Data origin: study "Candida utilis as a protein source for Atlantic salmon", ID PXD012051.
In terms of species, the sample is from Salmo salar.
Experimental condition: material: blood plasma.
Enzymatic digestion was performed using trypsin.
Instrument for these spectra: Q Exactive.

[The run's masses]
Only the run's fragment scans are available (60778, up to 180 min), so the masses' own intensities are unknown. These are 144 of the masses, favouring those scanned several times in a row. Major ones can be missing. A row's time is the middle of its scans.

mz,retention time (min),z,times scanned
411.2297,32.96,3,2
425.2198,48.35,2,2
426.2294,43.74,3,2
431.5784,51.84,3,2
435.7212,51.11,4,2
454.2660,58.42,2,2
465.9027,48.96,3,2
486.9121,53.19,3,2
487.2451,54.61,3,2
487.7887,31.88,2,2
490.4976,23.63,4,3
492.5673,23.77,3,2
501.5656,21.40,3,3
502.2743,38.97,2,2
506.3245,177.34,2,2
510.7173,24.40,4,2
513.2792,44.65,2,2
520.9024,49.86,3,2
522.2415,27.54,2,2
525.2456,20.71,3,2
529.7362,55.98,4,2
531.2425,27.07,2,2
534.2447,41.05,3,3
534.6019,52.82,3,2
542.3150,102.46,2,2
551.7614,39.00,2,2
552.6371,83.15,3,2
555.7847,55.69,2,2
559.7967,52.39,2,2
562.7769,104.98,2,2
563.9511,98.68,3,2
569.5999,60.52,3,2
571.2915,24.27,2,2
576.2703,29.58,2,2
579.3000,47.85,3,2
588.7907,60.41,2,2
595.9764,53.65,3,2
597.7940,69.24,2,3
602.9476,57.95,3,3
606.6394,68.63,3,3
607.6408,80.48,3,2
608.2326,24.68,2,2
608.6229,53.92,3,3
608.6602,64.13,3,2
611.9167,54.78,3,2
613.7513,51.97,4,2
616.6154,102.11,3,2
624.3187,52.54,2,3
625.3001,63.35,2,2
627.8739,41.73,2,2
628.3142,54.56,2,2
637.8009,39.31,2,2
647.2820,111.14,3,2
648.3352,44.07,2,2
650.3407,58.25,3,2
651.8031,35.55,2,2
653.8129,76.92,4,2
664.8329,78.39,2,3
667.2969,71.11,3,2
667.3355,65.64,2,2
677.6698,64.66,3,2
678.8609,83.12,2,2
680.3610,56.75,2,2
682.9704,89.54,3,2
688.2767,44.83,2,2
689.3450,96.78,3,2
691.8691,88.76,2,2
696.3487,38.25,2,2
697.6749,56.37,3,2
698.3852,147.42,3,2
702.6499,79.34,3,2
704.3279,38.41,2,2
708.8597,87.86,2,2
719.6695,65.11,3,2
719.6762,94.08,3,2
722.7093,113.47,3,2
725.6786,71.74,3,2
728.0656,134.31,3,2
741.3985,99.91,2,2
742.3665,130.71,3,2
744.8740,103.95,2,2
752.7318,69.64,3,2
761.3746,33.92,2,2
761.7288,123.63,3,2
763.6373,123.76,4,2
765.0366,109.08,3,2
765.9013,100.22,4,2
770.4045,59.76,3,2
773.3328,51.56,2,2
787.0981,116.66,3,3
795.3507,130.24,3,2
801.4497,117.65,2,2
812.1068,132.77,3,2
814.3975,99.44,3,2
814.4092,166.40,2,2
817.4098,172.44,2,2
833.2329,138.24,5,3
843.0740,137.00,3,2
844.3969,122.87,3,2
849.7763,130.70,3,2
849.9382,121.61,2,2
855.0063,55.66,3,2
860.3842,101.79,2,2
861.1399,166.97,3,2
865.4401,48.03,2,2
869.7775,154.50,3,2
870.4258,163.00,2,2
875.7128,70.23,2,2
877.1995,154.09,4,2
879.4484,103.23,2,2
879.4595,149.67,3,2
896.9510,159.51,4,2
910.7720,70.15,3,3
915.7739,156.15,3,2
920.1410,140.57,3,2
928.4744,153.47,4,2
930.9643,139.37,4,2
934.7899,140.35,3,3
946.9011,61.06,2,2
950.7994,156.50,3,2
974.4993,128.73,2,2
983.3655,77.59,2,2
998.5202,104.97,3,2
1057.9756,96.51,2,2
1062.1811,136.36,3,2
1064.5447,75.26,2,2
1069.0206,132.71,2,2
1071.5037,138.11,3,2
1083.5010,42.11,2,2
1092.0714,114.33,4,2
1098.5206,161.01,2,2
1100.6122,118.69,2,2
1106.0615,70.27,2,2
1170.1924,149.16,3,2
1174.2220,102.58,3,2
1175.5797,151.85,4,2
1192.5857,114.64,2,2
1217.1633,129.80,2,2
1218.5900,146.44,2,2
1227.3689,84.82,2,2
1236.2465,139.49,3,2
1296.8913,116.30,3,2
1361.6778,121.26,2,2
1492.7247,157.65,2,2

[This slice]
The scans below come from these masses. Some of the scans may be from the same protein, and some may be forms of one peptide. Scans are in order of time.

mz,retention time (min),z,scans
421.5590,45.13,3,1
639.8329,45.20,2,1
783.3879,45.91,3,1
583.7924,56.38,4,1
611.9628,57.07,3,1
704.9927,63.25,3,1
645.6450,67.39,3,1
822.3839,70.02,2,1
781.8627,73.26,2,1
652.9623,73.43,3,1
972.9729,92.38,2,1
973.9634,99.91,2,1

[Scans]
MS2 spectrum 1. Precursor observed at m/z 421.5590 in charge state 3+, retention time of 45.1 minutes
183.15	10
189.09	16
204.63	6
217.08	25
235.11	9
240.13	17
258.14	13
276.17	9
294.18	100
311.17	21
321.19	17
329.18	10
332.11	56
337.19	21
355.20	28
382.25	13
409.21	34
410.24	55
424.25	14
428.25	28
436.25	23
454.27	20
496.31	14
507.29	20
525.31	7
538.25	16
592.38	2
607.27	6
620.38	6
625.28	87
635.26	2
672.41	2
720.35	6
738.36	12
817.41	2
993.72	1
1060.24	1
Identified fragments: 294.18 y(2) +FK, 409.21 y(3) +D, 538.25 y(4) +E, 625.28 y(5) +S, 738.36 y(6) +L, 258.14 b(2) +EK, 428.25 b(4) +VA, 525.31 b(5) +P, 276.17 y(2)-H2O, 607.27 y(5)-H2O, 720.35 y(6)-H2O, 817.41 y(7)-H2O, 240.13 b(2)-H2O, 410.24 b(4)-H2O, 507.29 b(5)-H2O, 620.38 b(6)-H2O, 189.09 int SE-CO, 217.08 int SE, 332.11 int SED
Top candidate: EKVAPLSEDFK - 0.85; or EKAVPLSEDFK - 0.10
These differ by one swap of neighbours.
Protein: Apolipoprotein A-I isoform X1 (LOC100136573, A0A1S3NQ06)

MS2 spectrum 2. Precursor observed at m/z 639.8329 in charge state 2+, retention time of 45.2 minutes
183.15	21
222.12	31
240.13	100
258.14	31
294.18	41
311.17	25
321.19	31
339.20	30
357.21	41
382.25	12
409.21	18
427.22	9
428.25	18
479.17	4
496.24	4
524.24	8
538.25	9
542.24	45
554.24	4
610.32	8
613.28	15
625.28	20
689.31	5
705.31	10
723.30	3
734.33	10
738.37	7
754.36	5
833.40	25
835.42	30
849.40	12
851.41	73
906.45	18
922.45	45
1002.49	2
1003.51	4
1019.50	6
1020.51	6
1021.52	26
Relative to scan 1, the neutral mass is about 16.00 Da heavier. Shared peaks include that scan's b(2), b(4), y(2), y(3), y(4), y(5) and y(6).
Identified fragments: 294.18 y(2) +FK, 409.21 y(3) +D, 538.25 y(4) +E, 625.28 y(5) +S, 738.37 y(6) +L, 851.41 y(7) +P(+15.99), 922.45 y(8) +A, 1021.52 y(9) +V, 258.14 b(2) +EK, 357.21 b(3) +V, 428.25 b(4) +A, 833.40 y(7)-H2O, 1003.51 y(9)-H2O, 240.13 b(2)-H2O, 339.20 b(3)-H2O, 427.22 b(8)-NH3(2+), 479.17 int SEDF, 705.31 int P(+15.99)LSEDF
Top candidate: EKVAP(+15.99)LSEDFK - 0.75
Protein: Apolipoprotein A-I isoform X1 (LOC100136573, A0A1S3NQ06), if the peptide is right

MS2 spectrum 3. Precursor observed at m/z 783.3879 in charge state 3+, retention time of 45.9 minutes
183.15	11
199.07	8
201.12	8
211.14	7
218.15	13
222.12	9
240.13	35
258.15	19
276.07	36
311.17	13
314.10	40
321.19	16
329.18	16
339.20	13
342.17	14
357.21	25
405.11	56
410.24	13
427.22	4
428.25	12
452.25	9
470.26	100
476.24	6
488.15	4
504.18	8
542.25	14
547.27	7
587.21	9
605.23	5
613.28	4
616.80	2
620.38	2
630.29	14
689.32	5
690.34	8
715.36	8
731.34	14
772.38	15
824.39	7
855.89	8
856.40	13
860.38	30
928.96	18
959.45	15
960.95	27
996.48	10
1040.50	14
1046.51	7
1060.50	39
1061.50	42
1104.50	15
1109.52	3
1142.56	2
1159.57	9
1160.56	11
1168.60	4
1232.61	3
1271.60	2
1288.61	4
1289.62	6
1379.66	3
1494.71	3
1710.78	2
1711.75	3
Against scan 1, the neutral mass is about 1085.49 Da heavier. Shared peaks include that scan's b(2) and b(4). Shifted by that mass: scan 1's y(2) to 1379.66 (y(13) here), y(3) to 1494.71 (y(14) here), y(5) to 1710.78 (y(16) here).
Identified fragments: 218.15 y(2) +AK, 476.24 y(4) +EE, 547.27 y(5) +A, 715.36 y(7) +PA, 772.38 y(8) +G, 1104.50 y(11) +GQM(+15.99), 1232.61 y(12) +K, 616.80 y(12)(2+), 1379.66 y(13) +F, 690.34 y(13)(2+), 1494.71 y(14) +D, 1710.78 y(16) +SE, 855.89 y(16)(2+), 960.95 y(18)(2+) +PL, 996.48 y(19)(2+) +A, 258.15 b(2) +EK, 357.21 b(3) +V, 428.25 b(4) +A, 201.12 y(2)-NH3, 329.18 y(3)-H2O, 1040.50 y(11)-CH4SO, 1168.60 y(12)-CH4SO, 928.96 y(18)-CH4SO(2+), 240.13 b(2)-H2O, 339.20 b(3)-H2O, 410.24 b(4)-H2O, 620.38 b(6)-H2O, 427.22 int PLSE, 542.25 int PLSED, 689.32 int PLSEDF, 856.40 y(16)(2+) iso1
Top candidate: EKVAPLSEDFKGQM(+15.99)GPAAEEAK - 0.99
Protein: Apolipoprotein A-I isoform X1 (LOC100136573, A0A1S3NQ06)

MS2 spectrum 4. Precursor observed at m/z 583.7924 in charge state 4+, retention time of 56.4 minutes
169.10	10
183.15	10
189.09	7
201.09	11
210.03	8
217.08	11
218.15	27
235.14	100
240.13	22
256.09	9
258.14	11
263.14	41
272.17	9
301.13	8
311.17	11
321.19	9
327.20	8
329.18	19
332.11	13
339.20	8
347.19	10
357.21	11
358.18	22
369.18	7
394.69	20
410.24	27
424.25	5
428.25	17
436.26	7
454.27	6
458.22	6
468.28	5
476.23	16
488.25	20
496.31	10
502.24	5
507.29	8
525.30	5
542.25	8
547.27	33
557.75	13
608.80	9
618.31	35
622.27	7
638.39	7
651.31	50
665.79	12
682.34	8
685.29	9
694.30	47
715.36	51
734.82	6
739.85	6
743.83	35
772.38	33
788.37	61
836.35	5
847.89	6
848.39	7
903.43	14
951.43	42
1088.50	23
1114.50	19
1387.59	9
Relative to scan 3, this peptide measures about 16.00 Da lighter. Recurring here: that scan's b(2), b(3), b(4), y(2), y(4), y(5), y(7) and y(8). Moved by the same mass, divided by the ion's charge: scan 3's y(11) to 1088.50, y(12)(2+) to 608.80, y(13)(2+) to 682.34, y(16)(2+) to 847.89.
Identified fragments: 218.15 y(2) +AK, 347.19 y(3) +E, 476.23 y(4) +E, 547.27 y(5) +A, 618.31 y(6) +A, 715.36 y(7) +P, 358.18 y(7)(2+), 772.38 y(8) +G, 903.43 y(9) +M, 1088.50 y(11) +GQ, 608.80 y(12)(2+) +K, 682.34 y(13)(2+) +F, 739.85 y(14)(2+) +D, 847.89 y(16)(2+) +SE, 258.14 b(2) +EK, 357.21 b(3) +V, 428.25 b(4) +A, 525.30 b(5) +P, 638.39 b(6) +L, 329.18 y(3)-H2O, 458.22 y(4)-H2O, 240.13 b(2)-H2O, 339.20 b(3)-H2O, 410.24 b(4)-H2O, 507.29 b(5)-H2O, 332.11 int SED, 369.18 int PAAE, 542.25 int PLSED, 848.39 y(16)(2+) iso1
Top candidate: EKVAPLSEDFKGQMGPAAEEAK - 0.99
Protein: Apolipoprotein A-I isoform X1 (LOC100136573, A0A1S3NQ06)
Looks chimeric with: VYVGSEYYHYESPR (3+, m/z 583.60): 263.14 b(2), 272.17 y(2), 488.25 y(4), 651.31 y(5), 788.37 y(6), 951.43 y(7), 1114.50 y(8), 1387.59 y(11)

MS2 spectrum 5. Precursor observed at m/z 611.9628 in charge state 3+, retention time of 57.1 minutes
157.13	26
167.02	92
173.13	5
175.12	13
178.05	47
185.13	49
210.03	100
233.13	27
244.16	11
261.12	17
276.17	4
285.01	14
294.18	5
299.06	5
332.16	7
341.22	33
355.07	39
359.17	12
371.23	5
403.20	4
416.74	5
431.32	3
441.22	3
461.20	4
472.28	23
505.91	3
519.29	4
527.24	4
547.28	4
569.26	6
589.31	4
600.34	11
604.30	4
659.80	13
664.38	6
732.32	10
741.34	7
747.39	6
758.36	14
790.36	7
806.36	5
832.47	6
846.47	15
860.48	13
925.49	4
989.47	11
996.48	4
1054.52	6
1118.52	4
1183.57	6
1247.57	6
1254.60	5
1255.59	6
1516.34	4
Identified fragments: 294.18 y(2) +FK, 441.22 y(3) +M(+15.99), 989.47 y(7), 1118.52 y(8) +E, 1247.57 y(9) +E, 659.80 y(10)(2+) +A, 741.34 y(11)(2+) +Y, 185.13 b(2) +LA, 1054.52 y(8)-CH4SO, 1183.57 y(9)-CH4SO, 1254.60 y(10)-CH4SO, 732.32 y(11)-H2O(2+), 157.13 a(2), 1255.59 y(10)-CH4SO iso1
Top candidate: LAAPYAEEYKEQM(+15.99)FK - 0.99
Protein: Apolipoprotein A-I isoform X1 (LOC100136573, A0A1S3NQ06)

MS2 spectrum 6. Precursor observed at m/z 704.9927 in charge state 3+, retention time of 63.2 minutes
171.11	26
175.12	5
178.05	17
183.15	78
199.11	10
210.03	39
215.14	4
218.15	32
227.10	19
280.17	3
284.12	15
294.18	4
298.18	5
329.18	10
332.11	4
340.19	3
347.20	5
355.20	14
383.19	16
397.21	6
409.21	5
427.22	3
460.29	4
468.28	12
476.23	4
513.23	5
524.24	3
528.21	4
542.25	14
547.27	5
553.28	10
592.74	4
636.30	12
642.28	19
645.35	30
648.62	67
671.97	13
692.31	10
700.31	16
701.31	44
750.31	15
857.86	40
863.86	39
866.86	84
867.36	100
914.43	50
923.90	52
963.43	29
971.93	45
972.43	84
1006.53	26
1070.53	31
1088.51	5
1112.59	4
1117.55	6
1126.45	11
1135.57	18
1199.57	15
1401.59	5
Identified fragments: 218.15 y(2) +AK, 347.20 y(3) +E, 476.23 y(4) +E, 547.27 y(5) +A, 1088.51 y(11), 866.86 y(16)(2+), 971.93 y(18)(2+) +PL, 671.97 y(19)(3+) +A, 171.11 b(2) +VA, 468.28 b(5) +PLS, 750.31 b(7) +E(+37.96)D, 513.23 b(9)(2+) +FK, 329.18 y(3)-H2O, 1199.57 y(12)-NH3, 857.86 y(16)-H2O(2+), 963.43 y(18)-NH3(2+), 280.17 int PLS-H2O, 298.18 int PLS, 867.36 y(16)(2+) iso1, 972.43 y(18)(2+) iso1
Top candidate: VAPLSEDFKGQMGPAAEEAK, carrying a potassium ion in place of a proton (+37.956 Da) at an undetermined site - 0.40
Protein: Apolipoprotein A-I isoform X1 (LOC100136573, A0A1S3NQ06), if the peptide is right

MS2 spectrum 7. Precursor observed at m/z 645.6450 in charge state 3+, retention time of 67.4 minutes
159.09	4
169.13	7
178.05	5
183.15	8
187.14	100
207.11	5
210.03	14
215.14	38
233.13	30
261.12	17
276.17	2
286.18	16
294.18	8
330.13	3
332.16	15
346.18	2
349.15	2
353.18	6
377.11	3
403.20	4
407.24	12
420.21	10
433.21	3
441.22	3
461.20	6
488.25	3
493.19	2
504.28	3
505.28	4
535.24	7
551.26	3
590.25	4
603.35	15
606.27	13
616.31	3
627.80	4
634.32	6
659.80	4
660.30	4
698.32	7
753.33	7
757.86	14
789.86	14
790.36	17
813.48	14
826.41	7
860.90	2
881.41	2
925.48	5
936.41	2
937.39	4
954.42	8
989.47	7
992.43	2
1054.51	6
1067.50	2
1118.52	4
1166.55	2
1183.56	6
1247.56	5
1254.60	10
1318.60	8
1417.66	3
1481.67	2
Against scan 5, this peptide measures about 101.05 Da heavier. The peaks in common include scan 5's y(2), y(3), y(7), y(8), y(9) and y(10)(2+). Shifted by that mass: that scan's b(2) to 286.18 (b(3) here).
Identified fragments: 294.18 y(2) +FK, 441.22 y(3) +M(+15.99), 698.32 y(5) +EQ, 826.41 y(6) +K, 989.47 y(7) +Y, 1118.52 y(8) +E, 1247.56 y(9) +E, 1318.60 y(10) +A, 659.80 y(10)(2+), 1481.67 y(11) +Y, 789.86 y(12)(2+) +P, 860.90 y(14)(2+) +AA, 215.14 b(2) +TL, 286.18 b(3) +A, 276.17 y(2)-H2O, 505.28 y(4)-CH4SO, 551.26 y(4)-H2O, 634.32 y(5)-CH4SO, 925.48 y(7)-CH4SO, 1054.51 y(8)-CH4SO, 1183.56 y(9)-CH4SO, 1254.60 y(10)-CH4SO, 627.80 y(10)-CH4SO(2+), 1417.66 y(11)-CH4SO, 757.86 y(12)-CH4SO(2+), 187.14 a(2), 233.13 int PY-CO, 261.12 int PY, 330.13 int AEE, 332.16 int APY, 403.20 int AAPY, 461.20 int PYAE, 493.19 int YAEE, 590.25 int PYAEE, 660.30 y(10)(2+) iso1, 790.36 y(12)(2+) iso1
Top candidate: TLAAPYAEEYKEQM(+15.99)FK - 0.99
Protein: Apolipoprotein A-I isoform X1 (LOC100136573, A0A1S3NQ06)

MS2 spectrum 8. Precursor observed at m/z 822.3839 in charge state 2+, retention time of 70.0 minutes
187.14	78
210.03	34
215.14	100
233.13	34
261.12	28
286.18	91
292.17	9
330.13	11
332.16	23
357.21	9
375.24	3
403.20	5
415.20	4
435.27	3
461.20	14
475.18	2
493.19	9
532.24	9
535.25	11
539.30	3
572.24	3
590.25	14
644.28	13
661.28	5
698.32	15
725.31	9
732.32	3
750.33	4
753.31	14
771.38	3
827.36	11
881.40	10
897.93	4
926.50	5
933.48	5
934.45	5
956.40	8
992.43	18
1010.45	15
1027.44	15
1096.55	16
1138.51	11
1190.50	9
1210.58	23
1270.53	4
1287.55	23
Against scan 7, the neutral mass is about 291.16 Da lighter. Recurring here: scan 7's b(2) and b(3). Moved by the same mass: that scan's y(6) to 535.25 (y(4) here), y(7) to 698.32 (y(5) here), y(8) to 827.36 (y(6) here), y(9) to 956.40 (y(7) here), y(10) to 1027.44 (y(8) here).
Identified fragments: 535.25 y(4), 698.32 y(5) +Y, 827.36 y(6) +E, 956.40 y(7) +E, 1027.44 y(8) +A, 1190.50 y(9) +Y, 1287.55 y(10) +P, 644.28 y(10)(2+), 215.14 b(2) +TL, 286.18 b(3) +A, 357.21 b(4) +A, 1270.53 y(10)-NH3, 187.14 a(2), 233.13 int PY-CO, 261.12 int PY, 292.17 int YK, 330.13 int AEE, 332.16 int APY, 403.20 int AAPY, 461.20 int PYAE, 493.19 int YAEE, 590.25 int PYAEE, 753.31 int PYAEEY
Top candidate: TLAAPYAEEYKEQM - 0.99
Protein: Apolipoprotein A-I isoform X1 (LOC100136573, A0A1S3NQ06)

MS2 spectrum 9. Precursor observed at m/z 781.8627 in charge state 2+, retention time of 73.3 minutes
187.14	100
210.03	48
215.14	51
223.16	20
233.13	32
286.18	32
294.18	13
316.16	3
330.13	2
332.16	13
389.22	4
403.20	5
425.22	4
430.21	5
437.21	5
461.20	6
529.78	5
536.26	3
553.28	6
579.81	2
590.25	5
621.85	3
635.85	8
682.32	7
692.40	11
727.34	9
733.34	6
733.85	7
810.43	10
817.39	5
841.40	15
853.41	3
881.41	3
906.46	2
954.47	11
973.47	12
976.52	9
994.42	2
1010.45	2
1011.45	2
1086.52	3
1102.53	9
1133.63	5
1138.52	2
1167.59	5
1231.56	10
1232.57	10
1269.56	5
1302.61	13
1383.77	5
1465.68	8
Identified fragments: 294.18 y(2) +FK, 425.22 y(3) +M, 553.28 y(4) +Q, 682.32 y(5) +E, 810.43 y(6) +K, 973.47 y(7) +Y, 1102.53 y(8) +E, 1231.56 y(9) +E, 1302.61 y(10) +A, 1465.68 y(11) +Y, 733.34 y(11)(2+), 332.16 b(3) +PYA, 461.20 b(4) +E, 590.25 b(5) +E, 881.41 b(7) +YK, 1010.45 b(8) +E, 1138.52 b(9) +Q, 1269.56 b(10) +M, 536.26 y(4)-NH3, 233.13 a(2), 853.41 a(7), 330.13 int AEE, 733.85 y(11)(2+) iso1, 1011.45 b(8) iso1
Top candidate: PYAEEYKEQMFK - 0.99
Protein: Apolipoprotein A-I isoform X1 (LOC100136573, A0A1S3NQ06)

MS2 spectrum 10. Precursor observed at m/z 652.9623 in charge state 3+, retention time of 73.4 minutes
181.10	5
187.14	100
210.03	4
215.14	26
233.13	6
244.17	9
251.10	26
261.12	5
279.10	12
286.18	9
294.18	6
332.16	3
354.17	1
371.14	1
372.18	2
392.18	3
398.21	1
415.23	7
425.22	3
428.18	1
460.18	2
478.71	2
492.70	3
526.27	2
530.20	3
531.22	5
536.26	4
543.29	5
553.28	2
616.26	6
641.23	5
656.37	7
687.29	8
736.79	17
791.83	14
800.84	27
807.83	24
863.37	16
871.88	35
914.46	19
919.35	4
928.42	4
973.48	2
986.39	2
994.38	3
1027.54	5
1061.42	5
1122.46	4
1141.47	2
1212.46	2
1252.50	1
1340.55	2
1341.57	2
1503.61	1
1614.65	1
Compared with scan 7, the neutral mass is about 21.95 Da heavier. The peaks in common include that scan's b(2), b(3) and y(2). Moved by the same mass, divided by the ion's charge: scan 7's y(10) to 1340.55, y(11) to 1503.61, y(12)(2+) to 800.84, y(14)(2+) to 871.88.
Identified fragments: 294.18 y(2) +FK, 425.22 y(3) +M, 553.28 y(4) +Q, 973.48 y(7) +YKE, 1340.55 y(10) +AEE(+37.95), 1503.61 y(11) +Y, 800.84 y(12)(2+) +P, 871.88 y(14)(2+) +AA, 928.42 y(15)(2+) +L, 215.14 b(2) +TL, 286.18 b(3) +A, 536.26 y(4)-NH3, 1122.46 y(8)-H2O, 1252.50 y(9)-NH3, 791.83 y(12)-H2O(2+), 863.37 y(14)-NH3(2+), 187.14 a(2), 233.13 int PY-CO, 261.12 int PY, 332.16 int APY
Top candidate: TLAAPYAEEYKEQMFK with a calcium ion in place of two protons (+37.947 Da); the site is not settled - 0.90
Protein: Apolipoprotein A-I isoform X1 (LOC100136573, A0A1S3NQ06)

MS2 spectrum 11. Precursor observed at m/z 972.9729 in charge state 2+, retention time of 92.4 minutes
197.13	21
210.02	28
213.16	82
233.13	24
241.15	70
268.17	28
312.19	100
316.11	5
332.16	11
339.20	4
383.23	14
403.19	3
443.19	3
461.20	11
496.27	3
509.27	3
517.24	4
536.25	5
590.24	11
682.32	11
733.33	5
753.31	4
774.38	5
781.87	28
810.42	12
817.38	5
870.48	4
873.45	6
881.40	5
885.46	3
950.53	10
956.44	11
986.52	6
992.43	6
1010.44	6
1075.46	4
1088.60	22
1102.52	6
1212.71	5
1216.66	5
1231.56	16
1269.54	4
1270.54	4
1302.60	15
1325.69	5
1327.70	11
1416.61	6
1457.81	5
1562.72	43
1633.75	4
Against scan 9, this peptide measures about 382.22 Da heavier. The peaks in common include scan 9's y(5), y(6), y(8), y(9), y(10) and y(11)(2+).
Identified fragments: 682.32 y(5), 810.42 y(6) +K, 1102.52 y(8) +EY, 1231.56 y(9) +E, 1302.60 y(10) +A, 733.33 y(11)(2+) +Y, 1562.72 y(12) +P, 781.87 y(12)(2+), 1633.75 y(13) +A, 817.38 y(13)(2+), 241.15 b(2) +(+26.02)-TL, 312.19 b(3) +A, 383.23 b(4) +A, 536.25 y(4)-NH3, 213.16 a(2), 332.16 int APY, 517.24 int KEQM, 590.24 int PYAEE, 753.31 int PYAEEY
Top candidate: (+26.02)-TLAAPYAEEYKEQMFK - 0.85
Protein: Apolipoprotein A-I isoform X1 (LOC100136573, A0A1S3NQ06)

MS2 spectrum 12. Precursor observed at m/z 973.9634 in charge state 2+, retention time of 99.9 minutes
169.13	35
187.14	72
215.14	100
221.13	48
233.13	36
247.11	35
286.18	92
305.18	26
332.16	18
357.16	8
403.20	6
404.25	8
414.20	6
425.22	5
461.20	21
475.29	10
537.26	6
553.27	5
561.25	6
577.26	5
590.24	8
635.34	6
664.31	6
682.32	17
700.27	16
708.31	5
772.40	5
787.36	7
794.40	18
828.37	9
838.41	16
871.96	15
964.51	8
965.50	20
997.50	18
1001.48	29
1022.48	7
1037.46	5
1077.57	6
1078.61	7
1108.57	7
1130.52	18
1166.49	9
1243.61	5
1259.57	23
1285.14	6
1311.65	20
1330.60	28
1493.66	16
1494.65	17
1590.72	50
Against scan 10, the neutral mass is about 9.95 Da lighter. Recurring here: that scan's b(2), b(3), y(3) and y(4). Moved by the same mass: that scan's y(10) to 1330.60, y(11) to 1493.66.
Identified fragments: 425.22 y(3) +MFK, 553.27 y(4) +Q, 682.32 y(5) +E, 838.41 y(6) +K(+27.99), 1001.48 y(7) +Y, 1130.52 y(8) +E, 1259.57 y(9) +E, 1330.60 y(10) +A, 1493.66 y(11) +Y, 1590.72 y(12) +P, 215.14 b(2) +TL, 286.18 b(3) +A, 664.31 y(5)-H2O, 187.14 a(2), 332.16 int APY, 403.20 int AAPY, 461.20 int PYAE, 590.24 int PYAEE, 1494.65 y(11) iso1
Top candidate: TLAAPYAEEYK(+27.99)EQMFK - 0.90
Protein: Apolipoprotein A-I isoform X1 (LOC100136573, A0A1S3NQ06)

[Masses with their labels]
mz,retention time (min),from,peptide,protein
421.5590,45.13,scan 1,EKVAPLSEDFK,Apolipoprotein A-I isoform X1 (A0A1S3NQ06)
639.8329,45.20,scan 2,EKVAP(+15.99)LSEDFK (uncertain),"Apolipoprotein A-I isoform X1 (A0A1S3NQ06), if the peptide is right"
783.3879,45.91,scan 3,EKVAPLSEDFKGQM(+15.99)GPAAEEAK,Apolipoprotein A-I isoform X1 (A0A1S3NQ06)
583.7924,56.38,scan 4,EKVAPLSEDFKGQMGPAAEEAK,Apolipoprotein A-I isoform X1 (A0A1S3NQ06)
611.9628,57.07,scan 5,LAAPYAEEYKEQM(+15.99)FK,Apolipoprotein A-I isoform X1 (A0A1S3NQ06)
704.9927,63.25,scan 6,"VAPLSEDFKGQMGPAAEEAK plus a potassium ion in place of a proton (+37.956 Da), site not determined (only a guess)","Apolipoprotein A-I isoform X1 (A0A1S3NQ06), if the peptide is right"
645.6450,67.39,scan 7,TLAAPYAEEYKEQM(+15.99)FK,Apolipoprotein A-I isoform X1 (A0A1S3NQ06)
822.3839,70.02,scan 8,TLAAPYAEEYKEQM,Apolipoprotein A-I isoform X1 (A0A1S3NQ06)
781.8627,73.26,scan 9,PYAEEYKEQMFK,Apolipoprotein A-I isoform X1 (A0A1S3NQ06)
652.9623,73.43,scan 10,"TLAAPYAEEYKEQMFK plus a calcium ion in place of two protons (+37.947 Da), site not determined",Apolipoprotein A-I isoform X1 (A0A1S3NQ06)
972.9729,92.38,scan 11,(+26.02)-TLAAPYAEEYKEQMFK,Apolipoprotein A-I isoform X1 (A0A1S3NQ06)
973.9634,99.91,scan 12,TLAAPYAEEYK(+27.99)EQMFK,Apolipoprotein A-I isoform X1 (A0A1S3NQ06)

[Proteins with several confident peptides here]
- Scans 1, 3, 4, 5, 7, 8, 9, 10, 11 and 12: 6 peptides of Apolipoprotein A-I isoform X1 (LOC100136573, A0A1S3NQ06). These scans cover residues 203-218 and 225-246 of its 262 residues. Scans 2 and 6 may belong here too.